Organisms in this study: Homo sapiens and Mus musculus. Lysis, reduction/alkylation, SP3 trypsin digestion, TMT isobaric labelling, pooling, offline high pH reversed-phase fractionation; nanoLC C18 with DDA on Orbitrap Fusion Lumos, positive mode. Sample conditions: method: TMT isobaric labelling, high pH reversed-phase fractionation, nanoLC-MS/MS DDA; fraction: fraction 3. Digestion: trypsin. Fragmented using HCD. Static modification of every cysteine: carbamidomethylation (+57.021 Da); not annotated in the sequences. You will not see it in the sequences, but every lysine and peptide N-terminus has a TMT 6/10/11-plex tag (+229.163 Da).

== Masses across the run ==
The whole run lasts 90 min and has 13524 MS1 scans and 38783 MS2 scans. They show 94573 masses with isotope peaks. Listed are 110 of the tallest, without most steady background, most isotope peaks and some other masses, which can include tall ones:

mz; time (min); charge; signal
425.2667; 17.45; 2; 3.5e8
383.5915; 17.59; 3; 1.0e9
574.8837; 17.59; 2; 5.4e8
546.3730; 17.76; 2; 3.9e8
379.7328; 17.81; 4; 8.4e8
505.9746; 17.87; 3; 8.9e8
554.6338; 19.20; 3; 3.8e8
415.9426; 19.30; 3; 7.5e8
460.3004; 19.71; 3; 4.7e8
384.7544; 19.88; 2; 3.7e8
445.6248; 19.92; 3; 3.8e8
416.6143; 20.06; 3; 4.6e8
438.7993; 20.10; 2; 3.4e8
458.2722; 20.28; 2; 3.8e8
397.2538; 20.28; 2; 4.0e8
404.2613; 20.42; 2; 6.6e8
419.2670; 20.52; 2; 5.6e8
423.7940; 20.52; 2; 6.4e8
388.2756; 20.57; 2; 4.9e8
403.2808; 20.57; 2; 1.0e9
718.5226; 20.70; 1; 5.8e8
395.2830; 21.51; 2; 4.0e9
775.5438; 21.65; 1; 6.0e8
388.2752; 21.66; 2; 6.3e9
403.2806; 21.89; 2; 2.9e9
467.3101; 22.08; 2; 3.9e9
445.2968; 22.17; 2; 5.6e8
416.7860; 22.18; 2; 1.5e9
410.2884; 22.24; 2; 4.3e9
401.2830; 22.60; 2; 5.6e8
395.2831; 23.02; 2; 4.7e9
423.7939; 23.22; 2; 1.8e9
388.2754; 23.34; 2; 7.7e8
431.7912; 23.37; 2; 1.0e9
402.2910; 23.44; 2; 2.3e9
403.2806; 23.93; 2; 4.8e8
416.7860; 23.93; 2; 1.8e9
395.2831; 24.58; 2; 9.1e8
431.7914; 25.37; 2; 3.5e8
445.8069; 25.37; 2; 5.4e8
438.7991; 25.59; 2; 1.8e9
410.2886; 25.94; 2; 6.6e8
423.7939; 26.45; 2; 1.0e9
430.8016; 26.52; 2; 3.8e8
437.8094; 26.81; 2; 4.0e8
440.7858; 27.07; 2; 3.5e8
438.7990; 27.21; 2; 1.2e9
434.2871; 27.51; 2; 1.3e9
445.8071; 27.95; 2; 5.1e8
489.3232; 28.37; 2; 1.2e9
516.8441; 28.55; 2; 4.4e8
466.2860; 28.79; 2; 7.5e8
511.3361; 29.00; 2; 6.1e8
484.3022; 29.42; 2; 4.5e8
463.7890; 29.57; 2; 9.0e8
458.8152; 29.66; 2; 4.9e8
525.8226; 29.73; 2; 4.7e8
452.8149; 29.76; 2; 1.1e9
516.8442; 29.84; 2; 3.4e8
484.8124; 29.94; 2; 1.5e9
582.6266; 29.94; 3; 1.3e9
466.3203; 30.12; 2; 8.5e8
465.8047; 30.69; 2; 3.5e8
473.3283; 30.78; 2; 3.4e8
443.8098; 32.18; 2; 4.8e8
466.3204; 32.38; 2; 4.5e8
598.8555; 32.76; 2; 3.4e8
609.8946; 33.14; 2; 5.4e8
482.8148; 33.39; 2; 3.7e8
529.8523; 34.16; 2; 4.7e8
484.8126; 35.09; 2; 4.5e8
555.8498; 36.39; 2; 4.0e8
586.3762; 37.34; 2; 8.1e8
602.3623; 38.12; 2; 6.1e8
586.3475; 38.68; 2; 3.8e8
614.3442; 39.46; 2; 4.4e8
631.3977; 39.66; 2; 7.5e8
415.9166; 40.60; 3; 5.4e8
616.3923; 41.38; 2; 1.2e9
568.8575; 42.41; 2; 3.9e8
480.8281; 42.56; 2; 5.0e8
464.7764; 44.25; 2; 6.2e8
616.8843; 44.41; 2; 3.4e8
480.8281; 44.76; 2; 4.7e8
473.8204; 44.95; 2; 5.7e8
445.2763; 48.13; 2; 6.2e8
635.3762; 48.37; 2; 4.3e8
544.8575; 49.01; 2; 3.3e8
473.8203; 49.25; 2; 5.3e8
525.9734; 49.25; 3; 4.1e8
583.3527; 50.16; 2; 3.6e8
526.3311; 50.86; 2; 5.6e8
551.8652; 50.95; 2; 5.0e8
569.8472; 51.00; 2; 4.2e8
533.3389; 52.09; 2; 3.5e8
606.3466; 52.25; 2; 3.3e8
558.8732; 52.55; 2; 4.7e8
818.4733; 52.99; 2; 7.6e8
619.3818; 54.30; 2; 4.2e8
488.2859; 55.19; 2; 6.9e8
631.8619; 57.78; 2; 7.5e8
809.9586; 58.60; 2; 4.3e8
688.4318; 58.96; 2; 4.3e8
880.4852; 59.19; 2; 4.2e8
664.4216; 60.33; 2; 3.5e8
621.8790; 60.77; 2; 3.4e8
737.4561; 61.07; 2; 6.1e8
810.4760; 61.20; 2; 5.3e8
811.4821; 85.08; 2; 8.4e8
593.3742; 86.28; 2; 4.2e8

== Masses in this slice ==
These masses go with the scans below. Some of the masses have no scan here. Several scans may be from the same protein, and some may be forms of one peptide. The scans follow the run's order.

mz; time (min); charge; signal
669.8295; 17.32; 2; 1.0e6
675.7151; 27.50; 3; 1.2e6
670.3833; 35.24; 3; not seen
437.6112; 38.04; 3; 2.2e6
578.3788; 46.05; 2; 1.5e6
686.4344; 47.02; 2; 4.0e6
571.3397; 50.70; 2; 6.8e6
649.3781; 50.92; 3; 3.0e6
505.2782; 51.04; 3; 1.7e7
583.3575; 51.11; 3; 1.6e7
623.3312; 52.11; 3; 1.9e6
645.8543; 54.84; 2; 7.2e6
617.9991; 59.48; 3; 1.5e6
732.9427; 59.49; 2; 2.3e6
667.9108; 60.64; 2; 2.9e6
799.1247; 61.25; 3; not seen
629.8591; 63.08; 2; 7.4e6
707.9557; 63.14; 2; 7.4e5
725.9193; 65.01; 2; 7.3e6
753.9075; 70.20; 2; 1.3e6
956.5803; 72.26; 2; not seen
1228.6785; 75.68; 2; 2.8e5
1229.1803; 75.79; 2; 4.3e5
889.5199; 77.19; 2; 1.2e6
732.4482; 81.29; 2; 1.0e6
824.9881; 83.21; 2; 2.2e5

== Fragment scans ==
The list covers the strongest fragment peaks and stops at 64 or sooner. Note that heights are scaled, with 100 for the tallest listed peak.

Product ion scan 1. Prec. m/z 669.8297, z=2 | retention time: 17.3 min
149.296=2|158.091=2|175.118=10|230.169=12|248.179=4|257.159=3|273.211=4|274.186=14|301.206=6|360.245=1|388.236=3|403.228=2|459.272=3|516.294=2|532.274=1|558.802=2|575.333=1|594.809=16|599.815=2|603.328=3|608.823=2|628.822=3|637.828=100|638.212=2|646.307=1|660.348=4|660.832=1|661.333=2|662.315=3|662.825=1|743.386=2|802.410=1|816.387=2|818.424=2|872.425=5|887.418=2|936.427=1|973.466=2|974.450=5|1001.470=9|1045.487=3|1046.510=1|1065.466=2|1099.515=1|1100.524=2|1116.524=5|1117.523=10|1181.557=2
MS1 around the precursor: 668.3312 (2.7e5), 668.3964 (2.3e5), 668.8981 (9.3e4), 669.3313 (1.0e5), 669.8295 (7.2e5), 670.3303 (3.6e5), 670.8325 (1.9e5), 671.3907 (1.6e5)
Leading candidate: ASAGSGM[Oxidation]EEVR [confident, 99%]
Assignments: 175.118 = y1, 274.186 = y2, 403.228 = y3, 532.274 = y4, 301.206 = b1, 388.236 = b2, 459.272 = b3, 516.294 = b4, 603.328 = b5, 660.348 = b6, 936.427 = b8, 1065.466 = b9, 158.091 = y1-NH3, 257.159 = y2-NH3, 887.418 = y9-CH4SO, 974.450 = y10-CH4SO, 743.386 = b7-CH4SO, 872.425 = b8-CH4SO, 1001.470 = b9-CH4SO, 273.211 = a1, 360.245 = a2, 575.333 = a5, 637.828 = prec-CH4SO^2+, 230.169 = whole tag

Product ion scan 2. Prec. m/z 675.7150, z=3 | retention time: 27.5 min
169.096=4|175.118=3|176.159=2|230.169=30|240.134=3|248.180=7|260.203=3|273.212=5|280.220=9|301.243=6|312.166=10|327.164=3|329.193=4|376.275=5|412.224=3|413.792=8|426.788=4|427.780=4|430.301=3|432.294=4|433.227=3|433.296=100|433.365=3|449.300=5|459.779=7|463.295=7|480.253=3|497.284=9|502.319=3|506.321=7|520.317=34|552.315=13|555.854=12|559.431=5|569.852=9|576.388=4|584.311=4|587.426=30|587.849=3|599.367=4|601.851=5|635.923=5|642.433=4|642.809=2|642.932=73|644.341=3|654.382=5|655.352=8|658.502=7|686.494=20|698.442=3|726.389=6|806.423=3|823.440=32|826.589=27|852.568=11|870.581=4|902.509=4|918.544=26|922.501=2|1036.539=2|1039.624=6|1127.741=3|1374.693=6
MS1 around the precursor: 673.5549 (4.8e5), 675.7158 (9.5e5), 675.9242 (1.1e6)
Leading candidate: KPM[Oxidation]SANVPAASPAPGR [confident, 99%]
Assignments: 175.118 = y1, 329.193 = y3, 497.284 = y5, 584.311 = y6, 655.352 = y7, 726.389 = y8, 823.440 = y9, 412.224 = y9^2+, 922.501 = y10, 1036.539 = y11, 587.426 = b1, 918.544 = b4, 459.779 = b4^2+, 552.315 = b6^2+, 601.851 = b7^2+, 312.166 = y3-NH3, 480.253 = y5-NH3, 806.423 = y9-NH3, 1039.624 = b6-CH4SO, 559.431 = a1, 654.382 = prec-CH4SO^3+, 240.134 = PAA internal, 327.164 = PAAS internal, 230.169 = whole tag

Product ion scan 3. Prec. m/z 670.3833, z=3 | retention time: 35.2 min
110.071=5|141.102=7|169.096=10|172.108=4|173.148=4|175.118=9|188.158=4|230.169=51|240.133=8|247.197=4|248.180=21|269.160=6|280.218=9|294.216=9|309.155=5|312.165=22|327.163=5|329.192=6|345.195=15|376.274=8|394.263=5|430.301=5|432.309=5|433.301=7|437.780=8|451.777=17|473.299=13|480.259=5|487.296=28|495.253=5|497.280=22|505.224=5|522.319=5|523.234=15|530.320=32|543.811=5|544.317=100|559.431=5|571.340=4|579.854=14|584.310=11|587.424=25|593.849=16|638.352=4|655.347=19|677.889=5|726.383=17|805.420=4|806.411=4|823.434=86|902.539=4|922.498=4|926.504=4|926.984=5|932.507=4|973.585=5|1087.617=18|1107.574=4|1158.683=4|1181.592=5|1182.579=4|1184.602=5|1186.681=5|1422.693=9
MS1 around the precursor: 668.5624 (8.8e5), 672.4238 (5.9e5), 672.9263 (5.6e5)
Against scan 2, this peptide measures about 16.00 Da lighter. Shared peaks include scan 2's y1, y3, y5, y6, y7, y8, y9 and y10. Moved by the same mass, divided by the ion's charge: that scan's b4 to 902.539, b4^2+ to 451.777, b6^2+ to 544.317, b7^2+ to 593.849.
Leading candidate: KPMSANVPAASPAPGR [confident, 99%]
Assignments: 175.118 = y1, 329.192 = y3, 497.280 = y5, 584.310 = y6, 655.347 = y7, 726.383 = y8, 823.434 = y9, 922.498 = y10, 1107.574 = y12, 1422.693 = y15, 587.424 = b1, 294.216 = b1^2+, 902.539 = b4, 451.777 = b4^2+, 973.585 = b5, 487.296 = b5^2+, 1087.617 = b6, 544.317 = b6^2+, 1186.681 = b7, 593.849 = b7^2+, 677.889 = b9^2+, 312.165 = y3-NH3, 480.259 = y5-NH3, 805.420 = y9-H2O, 806.411 = y9-NH3, 559.431 = a1, 141.102 = PA-CO internal, 169.096 = PA internal, 240.133 = PAA internal, 327.163 = PAAS internal, 495.253 = PAASPA internal, 230.169 = whole tag

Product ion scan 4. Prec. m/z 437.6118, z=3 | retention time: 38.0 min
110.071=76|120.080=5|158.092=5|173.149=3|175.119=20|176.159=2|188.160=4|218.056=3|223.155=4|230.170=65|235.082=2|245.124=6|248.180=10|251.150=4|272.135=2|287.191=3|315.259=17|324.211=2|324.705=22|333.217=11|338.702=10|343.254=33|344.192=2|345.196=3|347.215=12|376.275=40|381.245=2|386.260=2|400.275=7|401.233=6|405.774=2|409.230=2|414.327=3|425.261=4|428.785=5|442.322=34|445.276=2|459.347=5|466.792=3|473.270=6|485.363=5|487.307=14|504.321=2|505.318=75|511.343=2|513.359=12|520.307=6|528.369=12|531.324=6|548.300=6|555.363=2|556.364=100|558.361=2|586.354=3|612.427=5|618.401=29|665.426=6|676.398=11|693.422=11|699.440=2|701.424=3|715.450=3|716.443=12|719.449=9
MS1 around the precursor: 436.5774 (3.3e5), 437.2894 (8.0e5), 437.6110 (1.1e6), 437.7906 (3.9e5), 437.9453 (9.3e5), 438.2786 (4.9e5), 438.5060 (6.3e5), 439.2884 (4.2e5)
Leading candidate: IVNHLEK [probable, 85%]
Assignments: 376.275 = y1, 505.318 = y2, 618.401 = y3, 343.254 = b1, 442.322 = b2, 556.364 = b3, 693.422 = b4, 347.215 = b4^2+, 487.307 = y2-H2O, 676.398 = b4-NH3, 338.702 = b4-NH3^2+, 315.259 = a1, 414.327 = a2, 528.369 = a3, 665.426 = a4, 223.155 = HL-CO internal, 251.150 = HL internal, 110.071 = imm(H), 230.170 = whole tag

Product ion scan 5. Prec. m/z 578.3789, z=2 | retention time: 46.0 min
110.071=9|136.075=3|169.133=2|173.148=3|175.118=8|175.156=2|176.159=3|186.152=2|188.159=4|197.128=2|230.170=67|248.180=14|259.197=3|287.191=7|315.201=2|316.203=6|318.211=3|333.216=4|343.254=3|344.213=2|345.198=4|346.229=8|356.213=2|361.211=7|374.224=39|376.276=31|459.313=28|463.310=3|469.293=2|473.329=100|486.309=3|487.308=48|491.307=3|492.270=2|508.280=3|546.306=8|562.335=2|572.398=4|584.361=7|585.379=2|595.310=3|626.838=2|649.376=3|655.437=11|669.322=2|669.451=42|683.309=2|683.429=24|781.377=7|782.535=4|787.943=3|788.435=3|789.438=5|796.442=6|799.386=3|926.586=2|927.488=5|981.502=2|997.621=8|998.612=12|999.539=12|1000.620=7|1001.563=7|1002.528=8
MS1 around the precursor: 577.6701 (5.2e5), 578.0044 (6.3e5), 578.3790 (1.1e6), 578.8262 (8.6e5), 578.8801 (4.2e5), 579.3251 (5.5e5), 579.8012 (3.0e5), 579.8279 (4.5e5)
Leading candidate: GSIPVPK [confident, 99%]
Assignments: 376.276 = y1, 473.329 = y2, 572.398 = y3, 669.451 = y4, 782.535 = y5, 287.191 = b1, 374.224 = b2, 487.308 = b3, 584.361 = b4, 683.429 = b5, 356.213 = b2-H2O, 469.293 = b3-H2O, 259.197 = a1, 346.229 = a2, 459.313 = a3, 655.437 = a5, 169.133 = PV-CO internal, 197.128 = PV internal, 230.170 = whole tag

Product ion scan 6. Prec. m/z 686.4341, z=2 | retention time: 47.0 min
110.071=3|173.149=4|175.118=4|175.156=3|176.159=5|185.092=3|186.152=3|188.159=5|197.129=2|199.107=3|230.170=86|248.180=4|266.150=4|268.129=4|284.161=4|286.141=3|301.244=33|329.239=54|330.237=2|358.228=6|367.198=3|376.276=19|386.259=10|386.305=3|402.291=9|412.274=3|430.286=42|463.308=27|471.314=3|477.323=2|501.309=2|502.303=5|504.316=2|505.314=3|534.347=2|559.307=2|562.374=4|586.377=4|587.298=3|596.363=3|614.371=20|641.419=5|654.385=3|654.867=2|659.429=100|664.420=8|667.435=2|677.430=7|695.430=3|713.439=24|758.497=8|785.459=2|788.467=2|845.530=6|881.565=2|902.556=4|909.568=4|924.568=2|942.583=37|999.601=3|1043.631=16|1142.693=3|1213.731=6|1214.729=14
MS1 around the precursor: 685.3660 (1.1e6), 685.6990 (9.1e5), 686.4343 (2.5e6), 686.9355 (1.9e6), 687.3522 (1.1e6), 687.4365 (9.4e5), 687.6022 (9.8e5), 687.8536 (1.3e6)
Leading candidate: VTPSVPVSK [confident, 99%]
Assignments: 376.276 = y1, 463.308 = y2, 562.374 = y3, 659.429 = y4, 758.497 = y5, 845.530 = y6, 942.583 = y7, 1043.631 = y8, 329.239 = b1, 430.286 = b2, 614.371 = b4, 713.439 = b5, 909.568 = b7, 641.419 = y4-H2O, 924.568 = y7-H2O, 412.274 = b2-H2O, 596.363 = b4-H2O, 695.430 = b5-H2O, 301.244 = a1, 402.291 = a2, 586.377 = a4, 881.565 = a7, 677.430 = prec-H2O^2+, 185.092 = PS internal, 197.129 = VP internal, 199.107 = TP internal, 266.150 = PSV-H2O internal, 268.129 = TPS-H2O internal, 284.161 = PSV internal, 286.141 = TPS internal, 230.170 = whole tag

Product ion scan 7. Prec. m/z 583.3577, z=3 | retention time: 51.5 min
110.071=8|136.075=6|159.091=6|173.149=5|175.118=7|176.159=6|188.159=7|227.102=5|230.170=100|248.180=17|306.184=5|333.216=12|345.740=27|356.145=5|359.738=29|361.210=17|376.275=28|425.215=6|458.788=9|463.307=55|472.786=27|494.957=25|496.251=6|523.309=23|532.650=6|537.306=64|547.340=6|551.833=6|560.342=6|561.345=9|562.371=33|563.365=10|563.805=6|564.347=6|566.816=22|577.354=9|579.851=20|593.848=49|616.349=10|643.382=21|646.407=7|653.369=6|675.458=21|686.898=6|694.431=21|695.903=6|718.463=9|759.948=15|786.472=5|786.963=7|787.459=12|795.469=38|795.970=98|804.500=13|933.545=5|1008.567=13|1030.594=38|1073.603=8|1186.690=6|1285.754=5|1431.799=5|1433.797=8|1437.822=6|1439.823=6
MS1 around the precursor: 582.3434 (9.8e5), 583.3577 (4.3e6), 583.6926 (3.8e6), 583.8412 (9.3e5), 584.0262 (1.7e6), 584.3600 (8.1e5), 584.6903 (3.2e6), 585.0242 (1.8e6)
Leading candidate: MKPEELVSK [confident, 99%]
Assignments: 376.275 = y1, 463.307 = y2, 562.371 = y3, 675.458 = y4, 804.500 = y5, 933.545 = y6, 1030.594 = y7, 694.431 = y8^2+, 361.210 = b1, 718.463 = b2, 359.738 = b2^2+, 472.786 = b4^2+, 1073.603 = b5, 537.306 = b5^2+, 1186.690 = b6, 593.848 = b6^2+, 1285.754 = b7, 643.382 = b7^2+, 686.898 = b8^2+, 333.216 = a1, 577.354 = prec-H2O^3+, 227.102 = PE internal, 356.145 = PEE internal, 230.170 = whole tag

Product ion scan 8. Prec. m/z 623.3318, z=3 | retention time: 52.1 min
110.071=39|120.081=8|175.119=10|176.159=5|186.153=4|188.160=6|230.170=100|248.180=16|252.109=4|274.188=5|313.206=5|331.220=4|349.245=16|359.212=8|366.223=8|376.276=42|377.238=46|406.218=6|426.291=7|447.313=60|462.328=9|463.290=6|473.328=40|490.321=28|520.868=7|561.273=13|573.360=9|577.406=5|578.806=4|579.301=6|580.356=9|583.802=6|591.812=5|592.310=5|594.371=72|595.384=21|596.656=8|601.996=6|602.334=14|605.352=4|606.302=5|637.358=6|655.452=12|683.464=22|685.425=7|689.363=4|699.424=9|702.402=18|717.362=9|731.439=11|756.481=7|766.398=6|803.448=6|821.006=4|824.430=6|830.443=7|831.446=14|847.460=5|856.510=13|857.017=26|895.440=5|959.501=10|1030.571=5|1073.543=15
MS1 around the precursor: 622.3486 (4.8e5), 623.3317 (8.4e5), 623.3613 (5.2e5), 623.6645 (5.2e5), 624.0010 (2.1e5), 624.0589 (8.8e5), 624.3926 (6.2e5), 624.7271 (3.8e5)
Leading candidate: M[Oxidation]LFEEQNHFAK [confident, 99%]
Assignments: 376.276 = y1, 447.313 = y2, 731.439 = y4, 366.223 = y4^2+, 637.358 = b3, 766.398 = b4, 895.440 = b5, 426.291 = b2-CH4SO, 573.360 = b3-CH4SO, 702.402 = b4-CH4SO, 831.446 = b5-CH4SO, 959.501 = b6-CH4SO, 1073.543 = b7-CH4SO, 601.996 = prec-CH4SO^3+, 110.071 = imm(H), 120.081 = imm(F), 230.170 = whole tag
Further peaks fit a co-eluting peptide: ESDGVLKPLPK, charge 3, m/z 624.06; its peaks: 473.328 = y2, 561.273 = b3, 683.464 = y4, 717.362 = b5, 830.443 = b6

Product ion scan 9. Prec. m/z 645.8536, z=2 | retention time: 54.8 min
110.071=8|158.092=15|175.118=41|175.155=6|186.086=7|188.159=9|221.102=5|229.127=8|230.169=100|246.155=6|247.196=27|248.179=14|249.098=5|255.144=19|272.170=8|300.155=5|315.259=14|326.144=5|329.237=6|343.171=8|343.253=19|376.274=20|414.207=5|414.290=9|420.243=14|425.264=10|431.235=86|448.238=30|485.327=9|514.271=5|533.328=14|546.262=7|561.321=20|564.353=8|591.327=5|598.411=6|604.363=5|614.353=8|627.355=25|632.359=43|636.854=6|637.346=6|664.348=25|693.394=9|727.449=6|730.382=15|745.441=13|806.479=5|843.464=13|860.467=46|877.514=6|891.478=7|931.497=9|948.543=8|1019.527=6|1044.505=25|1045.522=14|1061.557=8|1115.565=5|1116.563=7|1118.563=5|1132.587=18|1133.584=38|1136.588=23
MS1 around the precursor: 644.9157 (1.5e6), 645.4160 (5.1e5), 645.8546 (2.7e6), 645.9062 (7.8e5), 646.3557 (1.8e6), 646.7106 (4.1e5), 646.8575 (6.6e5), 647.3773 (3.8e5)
Leading candidate: W[Dioxidation]LAIDANAR [probable, 90%]
Assignments: 175.118 = y1, 246.155 = y2, 431.235 = y4, 546.262 = y5, 730.382 = y7, 843.464 = y8, 448.238 = b1, 561.321 = b2, 632.359 = b3, 745.441 = b4, 860.467 = b5, 931.497 = b6, 158.092 = y1-NH3, 229.127 = y2-NH3, 343.171 = y3-NH3, 414.207 = y4-NH3, 614.353 = b3-H2O, 420.243 = a1, 533.328 = a2, 604.363 = a3, 186.086 = AN internal, 300.155 = AID internal, 230.169 = whole tag

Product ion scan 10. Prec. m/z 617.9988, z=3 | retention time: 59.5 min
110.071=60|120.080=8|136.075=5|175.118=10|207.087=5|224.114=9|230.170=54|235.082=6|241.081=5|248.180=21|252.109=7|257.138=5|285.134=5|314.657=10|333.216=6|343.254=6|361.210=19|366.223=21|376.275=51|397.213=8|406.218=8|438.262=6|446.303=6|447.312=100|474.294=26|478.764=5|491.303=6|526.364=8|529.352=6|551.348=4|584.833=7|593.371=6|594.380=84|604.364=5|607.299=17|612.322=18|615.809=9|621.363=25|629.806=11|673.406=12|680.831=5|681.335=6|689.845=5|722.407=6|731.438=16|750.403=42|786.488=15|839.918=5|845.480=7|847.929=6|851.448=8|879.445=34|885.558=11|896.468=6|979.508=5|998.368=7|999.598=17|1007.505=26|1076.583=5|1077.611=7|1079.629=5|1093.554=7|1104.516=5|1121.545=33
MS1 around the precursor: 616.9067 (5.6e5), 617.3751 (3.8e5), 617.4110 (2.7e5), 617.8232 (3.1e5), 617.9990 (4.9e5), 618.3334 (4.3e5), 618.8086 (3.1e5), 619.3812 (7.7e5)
Compared with scan 8, this peptide measures about 16.00 Da lighter. Shared peaks include that scan's y1, y2, y4 and y4^2+. Moved by the same mass: scan 8's b3 to 621.363, b4 to 750.403, b5 to 879.445.
Leading candidate: MLFEEQNHFAK [confident, 99%]
Assignments: 376.275 = y1, 447.312 = y2, 594.380 = y3, 731.438 = y4, 366.223 = y4^2+, 845.480 = y5, 689.845 = y9^2+, 361.210 = b1, 474.294 = b2, 621.363 = b3, 750.403 = b4, 879.445 = b5, 1007.505 = b6, 1121.545 = b7, 629.806 = b8^2+, 478.764 = y6-NH3^2+, 681.335 = y9-NH3^2+, 1104.516 = b7-NH3, 333.216 = a1, 446.303 = a2, 593.371 = a3, 722.407 = a4, 851.448 = a5, 979.508 = a6, 1093.554 = a7, 612.322 = prec-NH3^3+, 224.114 = NH-CO internal, 252.109 = NH internal, 257.138 = HF-CO internal, 285.134 = HF internal, 110.071 = imm(H), 120.080 = imm(F), 230.170 = whole tag

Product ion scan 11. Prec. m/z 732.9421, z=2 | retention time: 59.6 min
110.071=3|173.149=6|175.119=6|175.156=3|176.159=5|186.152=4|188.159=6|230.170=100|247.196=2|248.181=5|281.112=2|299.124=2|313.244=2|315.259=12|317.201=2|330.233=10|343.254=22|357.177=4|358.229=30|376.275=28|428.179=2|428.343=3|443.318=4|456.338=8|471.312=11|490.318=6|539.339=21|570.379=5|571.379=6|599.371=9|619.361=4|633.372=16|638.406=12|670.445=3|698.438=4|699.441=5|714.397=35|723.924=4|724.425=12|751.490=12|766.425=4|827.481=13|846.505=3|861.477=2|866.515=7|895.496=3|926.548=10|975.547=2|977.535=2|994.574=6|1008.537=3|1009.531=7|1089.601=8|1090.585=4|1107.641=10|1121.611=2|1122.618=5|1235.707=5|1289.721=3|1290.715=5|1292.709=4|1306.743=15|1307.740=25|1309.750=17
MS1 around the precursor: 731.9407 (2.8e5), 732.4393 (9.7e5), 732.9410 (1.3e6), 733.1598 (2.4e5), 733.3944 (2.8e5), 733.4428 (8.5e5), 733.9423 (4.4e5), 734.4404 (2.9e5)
Leading candidate: QLQDIVYK [confident, 99%]
Assignments: 376.275 = y1, 539.339 = y2, 638.406 = y3, 751.490 = y4, 866.515 = y5, 994.574 = y6, 358.229 = b1, 471.312 = b2, 599.371 = b3, 714.397 = b4, 827.481 = b5, 926.548 = b6, 330.233 = a1, 443.318 = a2, 571.379 = a3, 724.425 = prec-NH3^2+, 357.177 = LQD internal, 230.170 = whole tag

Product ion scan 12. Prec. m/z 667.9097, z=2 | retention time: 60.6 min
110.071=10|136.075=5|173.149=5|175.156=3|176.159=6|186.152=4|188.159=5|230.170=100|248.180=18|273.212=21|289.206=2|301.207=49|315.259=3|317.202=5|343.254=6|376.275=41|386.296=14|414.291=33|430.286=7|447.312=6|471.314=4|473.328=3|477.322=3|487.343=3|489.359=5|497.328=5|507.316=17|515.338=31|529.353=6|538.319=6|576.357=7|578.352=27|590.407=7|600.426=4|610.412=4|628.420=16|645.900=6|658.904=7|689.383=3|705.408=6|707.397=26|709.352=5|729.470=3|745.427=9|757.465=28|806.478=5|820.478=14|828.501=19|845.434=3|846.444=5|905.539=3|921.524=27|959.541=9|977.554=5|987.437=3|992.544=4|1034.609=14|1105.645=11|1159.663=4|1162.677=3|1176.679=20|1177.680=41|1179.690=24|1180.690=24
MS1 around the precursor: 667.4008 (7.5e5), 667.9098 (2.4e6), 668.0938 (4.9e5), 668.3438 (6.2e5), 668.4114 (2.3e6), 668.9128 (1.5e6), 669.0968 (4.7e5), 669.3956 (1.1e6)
Leading candidate: AITIEAMK [confident, 99%]
Assignments: 376.275 = y1, 507.316 = y2, 578.352 = y3, 707.397 = y4, 820.478 = y5, 921.524 = y6, 1034.609 = y7, 301.207 = b1, 414.291 = b2, 515.338 = b3, 628.420 = b4, 757.465 = b5, 828.501 = b6, 959.541 = b7, 689.383 = y4-H2O, 497.328 = b3-H2O, 610.412 = b4-H2O, 273.212 = a1, 386.296 = a2, 487.343 = a3, 600.426 = a4, 729.470 = a5, 658.904 = prec-H2O^2+, 230.170 = whole tag

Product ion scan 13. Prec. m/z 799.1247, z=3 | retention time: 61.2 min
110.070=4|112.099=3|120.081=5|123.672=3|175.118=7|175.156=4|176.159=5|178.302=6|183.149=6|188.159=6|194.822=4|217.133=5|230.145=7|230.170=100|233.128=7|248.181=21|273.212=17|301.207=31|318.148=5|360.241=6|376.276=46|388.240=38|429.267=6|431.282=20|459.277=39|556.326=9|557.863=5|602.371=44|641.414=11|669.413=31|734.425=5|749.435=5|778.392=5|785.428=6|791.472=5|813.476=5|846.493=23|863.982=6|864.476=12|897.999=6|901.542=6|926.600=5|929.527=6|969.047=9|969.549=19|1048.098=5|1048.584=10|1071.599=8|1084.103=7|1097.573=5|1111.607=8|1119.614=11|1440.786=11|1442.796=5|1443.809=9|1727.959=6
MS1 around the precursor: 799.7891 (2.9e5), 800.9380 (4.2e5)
Leading candidate: ASAPLPYGGPR[Dimethyl]GPAPFPEK [probable, 85%]
Assignments: 376.276 = y1, 602.371 = y3, 749.435 = y4, 846.493 = y5, 1071.599 = y8, 863.982 = y14^2+, 969.047 = y16^2+, 301.207 = b1, 388.240 = b2, 459.277 = b3, 556.326 = b4, 669.413 = b5, 929.527 = b7, 273.212 = a1, 360.241 = a2, 431.282 = a3, 641.414 = a5, 120.081 = imm(F), 230.170 = whole tag, 864.476 = y14^2+ isotope, 969.549 = y16^2+ isotope

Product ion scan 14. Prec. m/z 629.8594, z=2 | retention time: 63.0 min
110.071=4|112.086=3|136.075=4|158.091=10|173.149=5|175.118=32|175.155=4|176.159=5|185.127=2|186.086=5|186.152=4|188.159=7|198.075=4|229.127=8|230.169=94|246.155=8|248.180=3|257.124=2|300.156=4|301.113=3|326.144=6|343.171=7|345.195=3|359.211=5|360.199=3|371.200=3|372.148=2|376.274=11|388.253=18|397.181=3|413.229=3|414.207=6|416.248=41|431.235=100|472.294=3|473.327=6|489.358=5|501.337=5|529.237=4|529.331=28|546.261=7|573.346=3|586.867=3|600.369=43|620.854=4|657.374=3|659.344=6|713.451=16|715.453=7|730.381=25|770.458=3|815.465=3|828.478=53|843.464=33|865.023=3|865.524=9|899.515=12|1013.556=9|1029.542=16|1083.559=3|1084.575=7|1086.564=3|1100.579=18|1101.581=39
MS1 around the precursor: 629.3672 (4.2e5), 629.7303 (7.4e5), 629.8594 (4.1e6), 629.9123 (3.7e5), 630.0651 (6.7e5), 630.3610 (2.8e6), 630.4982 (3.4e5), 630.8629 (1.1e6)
Relative to scan 9, the neutral mass is about 31.99 Da lighter. The peaks in common include scan 9's y1, y2, y4, y5, y7 and y8. Shifted by that mass: that scan's b1 to 416.248, b2 to 529.331, b3 to 600.369, b4 to 713.451, b5 to 828.478.
Leading candidate: WLAIDANAR [confident, 99%]
Assignments: 175.118 = y1, 246.155 = y2, 360.199 = y3, 431.235 = y4, 546.261 = y5, 659.344 = y6, 730.381 = y7, 843.464 = y8, 416.248 = b1, 529.331 = b2, 600.369 = b3, 713.451 = b4, 828.478 = b5, 899.515 = b6, 1013.556 = b7, 158.091 = y1-NH3, 229.127 = y2-NH3, 343.171 = y3-NH3, 414.207 = y4-NH3, 529.237 = y5-NH3, 413.229 = y8-H2O^2+, 388.253 = a1, 501.337 = a2, 620.854 = prec-H2O^2+, 185.127 = LA internal, 186.086 = AN internal, 257.124 = ANA internal, 300.156 = AID internal, 301.113 = DAN internal, 372.148 = DANA internal, 112.086 = imm(R-NH3), 230.169 = whole tag

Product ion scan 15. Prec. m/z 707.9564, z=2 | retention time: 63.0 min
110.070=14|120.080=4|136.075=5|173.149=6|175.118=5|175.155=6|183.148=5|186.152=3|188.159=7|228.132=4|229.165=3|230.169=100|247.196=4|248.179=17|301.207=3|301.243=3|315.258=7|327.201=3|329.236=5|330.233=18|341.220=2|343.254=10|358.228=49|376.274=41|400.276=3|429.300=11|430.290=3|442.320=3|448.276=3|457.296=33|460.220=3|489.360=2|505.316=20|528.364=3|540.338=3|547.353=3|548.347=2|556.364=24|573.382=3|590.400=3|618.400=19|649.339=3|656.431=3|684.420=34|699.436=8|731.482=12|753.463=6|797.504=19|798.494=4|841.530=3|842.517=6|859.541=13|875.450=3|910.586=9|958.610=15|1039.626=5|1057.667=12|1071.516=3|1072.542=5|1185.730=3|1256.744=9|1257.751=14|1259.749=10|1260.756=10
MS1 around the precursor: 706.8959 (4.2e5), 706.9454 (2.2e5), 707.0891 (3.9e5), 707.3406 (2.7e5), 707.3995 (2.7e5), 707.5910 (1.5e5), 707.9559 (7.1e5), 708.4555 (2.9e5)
Leading candidate: QVVQLIEK [confident, 99%]
Assignments: 376.274 = y1, 505.316 = y2, 618.400 = y3, 731.482 = y4, 859.541 = y5, 958.610 = y6, 1057.667 = y7, 358.228 = b1, 457.296 = b2, 556.364 = b3, 684.420 = b4, 797.504 = b5, 910.586 = b6, 1039.626 = b7, 841.530 = y5-H2O, 842.517 = y5-NH3, 330.233 = a1, 429.300 = a2, 528.364 = a3, 656.431 = a4, 699.436 = prec-NH3^2+, 228.132 = VQ internal, 327.201 = VVQ internal, 230.169 = whole tag

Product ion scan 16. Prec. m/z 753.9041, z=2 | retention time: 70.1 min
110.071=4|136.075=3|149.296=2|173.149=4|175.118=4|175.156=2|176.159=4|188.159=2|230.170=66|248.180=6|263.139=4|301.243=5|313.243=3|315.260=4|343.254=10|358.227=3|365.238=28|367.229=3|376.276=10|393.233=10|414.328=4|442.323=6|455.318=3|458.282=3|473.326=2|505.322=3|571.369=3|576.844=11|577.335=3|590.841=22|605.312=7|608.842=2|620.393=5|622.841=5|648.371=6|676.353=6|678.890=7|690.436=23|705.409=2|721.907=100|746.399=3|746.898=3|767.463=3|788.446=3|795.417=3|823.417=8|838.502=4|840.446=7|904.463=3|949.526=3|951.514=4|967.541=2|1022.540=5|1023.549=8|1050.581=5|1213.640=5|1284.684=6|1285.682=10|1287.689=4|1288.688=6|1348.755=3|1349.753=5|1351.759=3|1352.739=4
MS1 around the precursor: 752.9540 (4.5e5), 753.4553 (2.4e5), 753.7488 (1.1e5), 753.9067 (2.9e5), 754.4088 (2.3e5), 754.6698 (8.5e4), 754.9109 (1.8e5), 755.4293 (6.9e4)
Leading candidate: YM[Oxidation]EAFKPF [likely, 80%]
Assignments: 263.139 = y2, 620.393 = y3, 767.463 = y4, 838.502 = y5, 967.541 = y6, 393.233 = b1, 622.841 = b6^2+, 949.526 = y6-H2O, 1050.581 = y7-CH4SO, 605.312 = b3-CH4SO, 676.353 = b4-CH4SO, 823.417 = b5-CH4SO, 365.238 = a1, 721.907 = prec-CH4SO^2+, 136.075 = imm(Y), 230.170 = whole tag

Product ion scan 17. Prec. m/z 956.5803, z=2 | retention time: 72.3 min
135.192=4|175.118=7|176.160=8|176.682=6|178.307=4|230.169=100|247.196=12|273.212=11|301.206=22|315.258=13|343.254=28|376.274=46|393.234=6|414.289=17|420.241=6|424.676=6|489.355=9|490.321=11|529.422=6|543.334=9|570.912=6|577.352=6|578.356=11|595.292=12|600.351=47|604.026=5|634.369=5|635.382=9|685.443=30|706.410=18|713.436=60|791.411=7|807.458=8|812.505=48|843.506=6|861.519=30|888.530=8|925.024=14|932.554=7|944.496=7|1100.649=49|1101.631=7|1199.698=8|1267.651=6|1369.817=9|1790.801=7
Leading candidate: ALEGIVPAAPSSTLK [confident, 99%]
Assignments: 376.274 = y1, 489.355 = y2, 861.519 = y6, 932.554 = y7, 1100.649 = y9, 1369.817 = y12, 301.206 = b1, 414.289 = b2, 543.334 = b3, 600.351 = b4, 713.436 = b5, 812.505 = b6, 843.506 = y6-H2O, 273.212 = a1, 685.443 = a5, 230.169 = whole tag

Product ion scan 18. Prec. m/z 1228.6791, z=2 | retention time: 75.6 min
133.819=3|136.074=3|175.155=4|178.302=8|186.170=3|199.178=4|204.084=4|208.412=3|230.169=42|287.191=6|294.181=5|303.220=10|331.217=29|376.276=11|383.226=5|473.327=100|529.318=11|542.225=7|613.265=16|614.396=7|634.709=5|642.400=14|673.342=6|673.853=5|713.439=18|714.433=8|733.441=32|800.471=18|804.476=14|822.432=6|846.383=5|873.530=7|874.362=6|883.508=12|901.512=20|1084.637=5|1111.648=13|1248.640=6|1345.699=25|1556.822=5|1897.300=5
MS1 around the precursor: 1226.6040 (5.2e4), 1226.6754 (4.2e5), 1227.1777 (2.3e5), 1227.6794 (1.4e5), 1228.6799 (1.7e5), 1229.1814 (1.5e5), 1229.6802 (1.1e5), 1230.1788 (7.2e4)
Leading candidate: TPTLASTPIPPMSEAPYPK [confident, 99%]
Assignments: 376.276 = y1, 473.327 = y2, 733.441 = y4, 804.476 = y5, 1248.640 = y9, 1345.699 = y10, 673.342 = y10^2+, 331.217 = b1, 529.318 = b3, 642.400 = b4, 713.439 = b5, 800.471 = b6, 901.512 = b7, 1111.648 = b9, 883.508 = b7-H2O, 303.220 = a1, 383.226 = PTLA internal, 542.225 = PPMSE internal, 613.265 = PPMSEA internal, 136.074 = imm(Y), 230.169 = whole tag

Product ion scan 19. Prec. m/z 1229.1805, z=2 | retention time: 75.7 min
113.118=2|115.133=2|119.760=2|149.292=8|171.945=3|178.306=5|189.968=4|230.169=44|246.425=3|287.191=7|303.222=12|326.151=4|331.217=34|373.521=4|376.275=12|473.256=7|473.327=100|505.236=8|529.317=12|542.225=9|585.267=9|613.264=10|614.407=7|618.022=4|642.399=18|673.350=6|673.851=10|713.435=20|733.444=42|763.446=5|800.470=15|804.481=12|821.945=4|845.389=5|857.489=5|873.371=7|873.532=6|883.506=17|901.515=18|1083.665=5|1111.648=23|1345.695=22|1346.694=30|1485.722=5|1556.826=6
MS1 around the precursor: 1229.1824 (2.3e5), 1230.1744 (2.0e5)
Leading candidate: TPTLASTPIPPMSEAPYPK as its M+1 isotope [confident, 99%]
Assignments: 376.275 = y1, 473.327 = y2, 733.444 = y4, 804.481 = y5, 1345.695 = y10, 673.350 = y10^2+, 331.217 = b1, 529.317 = b3, 642.399 = b4, 713.435 = b5, 800.470 = b6, 901.515 = b7, 1111.648 = b9, 883.506 = b7-H2O, 303.222 = a1, 614.407 = a4, 1083.665 = a9, 326.151 = PPM internal, 542.225 = PPMSE internal, 613.264 = PPMSEA internal, 230.169 = whole tag, 673.851 = y10^2+ isotope, 1346.694 = y10 isotope

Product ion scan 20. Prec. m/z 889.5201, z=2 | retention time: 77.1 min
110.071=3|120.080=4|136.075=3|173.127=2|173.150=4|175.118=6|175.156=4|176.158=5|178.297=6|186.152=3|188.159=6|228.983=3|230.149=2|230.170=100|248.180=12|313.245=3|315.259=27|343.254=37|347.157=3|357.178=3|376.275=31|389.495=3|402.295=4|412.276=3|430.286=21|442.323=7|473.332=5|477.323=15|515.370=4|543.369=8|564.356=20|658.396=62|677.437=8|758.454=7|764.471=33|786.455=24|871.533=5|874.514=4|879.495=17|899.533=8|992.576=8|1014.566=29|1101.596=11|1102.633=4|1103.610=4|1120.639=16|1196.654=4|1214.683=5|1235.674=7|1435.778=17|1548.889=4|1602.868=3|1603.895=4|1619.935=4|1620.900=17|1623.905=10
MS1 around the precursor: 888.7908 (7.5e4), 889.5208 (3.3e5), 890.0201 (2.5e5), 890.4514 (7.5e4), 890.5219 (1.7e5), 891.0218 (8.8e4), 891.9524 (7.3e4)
Leading candidate: ISLDQIDSLSTK [confident, 99%]
Assignments: 376.275 = y1, 477.323 = y2, 564.356 = y3, 677.437 = y4, 764.471 = y5, 879.495 = y6, 992.576 = y7, 1120.639 = y8, 1235.674 = y9, 1435.778 = y11, 343.254 = b1, 430.286 = b2, 543.369 = b3, 658.396 = b4, 786.455 = b5, 899.533 = b6, 1014.566 = b7, 1101.596 = b8, 1214.683 = b9, 1102.633 = y8-H2O, 1103.610 = y8-NH3, 412.276 = b2-H2O, 315.259 = a1, 402.295 = a2, 515.370 = a3, 357.178 = LDQ internal, 230.170 = whole tag

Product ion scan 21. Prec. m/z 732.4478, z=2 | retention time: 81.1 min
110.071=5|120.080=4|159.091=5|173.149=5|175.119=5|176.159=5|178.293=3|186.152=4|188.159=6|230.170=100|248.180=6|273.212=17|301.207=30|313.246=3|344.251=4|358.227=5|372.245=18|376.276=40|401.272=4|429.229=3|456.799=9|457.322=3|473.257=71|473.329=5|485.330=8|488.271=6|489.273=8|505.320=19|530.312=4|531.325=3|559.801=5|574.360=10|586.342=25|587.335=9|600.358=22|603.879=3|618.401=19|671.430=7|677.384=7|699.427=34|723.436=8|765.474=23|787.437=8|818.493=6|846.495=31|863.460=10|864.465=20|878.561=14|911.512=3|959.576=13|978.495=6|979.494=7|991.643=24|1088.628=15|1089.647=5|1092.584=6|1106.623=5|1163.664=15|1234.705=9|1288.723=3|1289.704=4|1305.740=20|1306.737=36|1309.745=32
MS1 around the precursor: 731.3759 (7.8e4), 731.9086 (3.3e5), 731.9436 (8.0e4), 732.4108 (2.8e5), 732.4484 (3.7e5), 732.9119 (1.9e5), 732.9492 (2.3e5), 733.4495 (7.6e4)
Leading candidate: AGDLLFIEK [confident, 99%]
Assignments: 376.276 = y1, 505.320 = y2, 618.401 = y3, 765.474 = y4, 878.561 = y5, 991.643 = y6, 301.207 = b1, 358.227 = b2, 473.257 = b3, 586.342 = b4, 699.427 = b5, 846.495 = b6, 959.576 = b7, 1088.628 = b8, 1089.647 = y7-NH3, 273.212 = a1, 671.430 = a5, 489.273 = DLLF internal, 120.080 = imm(F), 230.170 = whole tag

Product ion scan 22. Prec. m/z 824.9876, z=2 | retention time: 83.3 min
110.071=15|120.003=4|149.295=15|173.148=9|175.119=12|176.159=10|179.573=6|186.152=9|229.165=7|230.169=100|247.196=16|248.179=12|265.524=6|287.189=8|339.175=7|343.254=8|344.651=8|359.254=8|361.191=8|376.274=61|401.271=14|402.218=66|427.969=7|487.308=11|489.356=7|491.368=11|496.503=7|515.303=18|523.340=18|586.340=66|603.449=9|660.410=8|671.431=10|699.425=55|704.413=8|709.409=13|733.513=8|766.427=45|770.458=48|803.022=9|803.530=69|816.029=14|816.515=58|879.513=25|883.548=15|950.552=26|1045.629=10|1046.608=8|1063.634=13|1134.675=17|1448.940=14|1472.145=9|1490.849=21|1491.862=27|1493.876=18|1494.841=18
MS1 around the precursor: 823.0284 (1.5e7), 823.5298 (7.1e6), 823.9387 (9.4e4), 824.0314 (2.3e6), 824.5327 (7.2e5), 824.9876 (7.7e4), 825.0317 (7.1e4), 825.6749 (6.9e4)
Leading candidate: GDIALAIGGEFK [confident, 99%]
Assignments: 376.274 = y1, 523.340 = y2, 709.409 = y4, 766.427 = y5, 879.513 = y6, 950.552 = y7, 1063.634 = y8, 1134.675 = y9, 287.189 = b1, 402.218 = b2, 515.303 = b3, 586.340 = b4, 699.425 = b5, 770.458 = b6, 883.548 = b7, 359.254 = y1-NH3, 1045.629 = y8-H2O, 1046.608 = y8-NH3, 487.308 = a3, 671.431 = a5, 230.169 = whole tag

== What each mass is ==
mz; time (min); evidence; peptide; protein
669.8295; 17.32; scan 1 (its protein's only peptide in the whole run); ASAGSGM[Oxidation]EEVR; Tmem47 (rests on one peptide)
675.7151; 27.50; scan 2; KPM[Oxidation]SANVPAASPAPGR; Dido1
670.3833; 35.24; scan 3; KPMSANVPAASPAPGR; Dido1
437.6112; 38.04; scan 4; IVNHLEK; Nes
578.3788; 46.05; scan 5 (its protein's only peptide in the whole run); GSIPVPK; Prickle2 (rests on one peptide)
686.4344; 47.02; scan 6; VTPSVPVSK; Lrba
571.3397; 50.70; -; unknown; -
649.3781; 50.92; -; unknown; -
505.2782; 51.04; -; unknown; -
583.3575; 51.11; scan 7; MKPEELVSK; Dido1
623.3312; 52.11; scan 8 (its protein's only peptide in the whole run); M[Oxidation]LFEEQNHFAK; Kif4 (rests on one peptide)
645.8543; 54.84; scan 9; W[Dioxidation]LAIDANAR; Kpnb1
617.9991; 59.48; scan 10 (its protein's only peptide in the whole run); MLFEEQNHFAK; Kif4 (rests on one peptide)
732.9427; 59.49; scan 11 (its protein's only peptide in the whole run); QLQDIVYK; Pcgf6 (rests on one peptide)
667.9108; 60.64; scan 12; AITIEAMK; Kpnb1
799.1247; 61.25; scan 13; ASAPLPYGGPR[Dimethyl]GPAPFPEK; Dido1
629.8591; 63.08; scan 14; WLAIDANAR; Kpnb1
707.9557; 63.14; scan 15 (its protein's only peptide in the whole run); QVVQLIEK; Kit (rests on one peptide)
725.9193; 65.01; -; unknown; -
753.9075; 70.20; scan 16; YM[Oxidation]EAFKPF (uncertain); Kpnb1, if the peptide is right
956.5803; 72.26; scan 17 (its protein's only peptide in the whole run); ALEGIVPAAPSSTLK; Lonrf2 (rests on one peptide)
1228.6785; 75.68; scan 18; TPTLASTPIPPMSEAPYPK; Nes
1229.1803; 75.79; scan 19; TPTLASTPIPPMSEAPYPK as its M+1 isotope; Nes
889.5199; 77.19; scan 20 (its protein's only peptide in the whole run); ISLDQIDSLSTK; Prim2 (rests on one peptide)
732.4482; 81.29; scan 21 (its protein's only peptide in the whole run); AGDLLFIEK; Chaf1a (rests on one peptide)
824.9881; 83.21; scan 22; GDIALAIGGEFK; Kpnb1

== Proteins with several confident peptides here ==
- Scans 2, 3, 7 and 13: 3 peptides of Death-inducer obliterator 1 (Dido1, Q8C9B9). These scans cover residues 637-652, 754-762 and 1994-2012 of its 2256 residues.
- Scans 4, 18 and 19: 2 peptides of Nestin (Nes, Q6P5H2). These scans cover residues 383-401 and 949-955 of its 1864 residues.
- Scans 9, 12, 14 and 22: 3 peptides of Importin subunit beta-1 (Kpnb1, P70168). These scans cover residues 80-88, 262-269 and 718-729 of its 876 residues. Scan 16 may belong here too.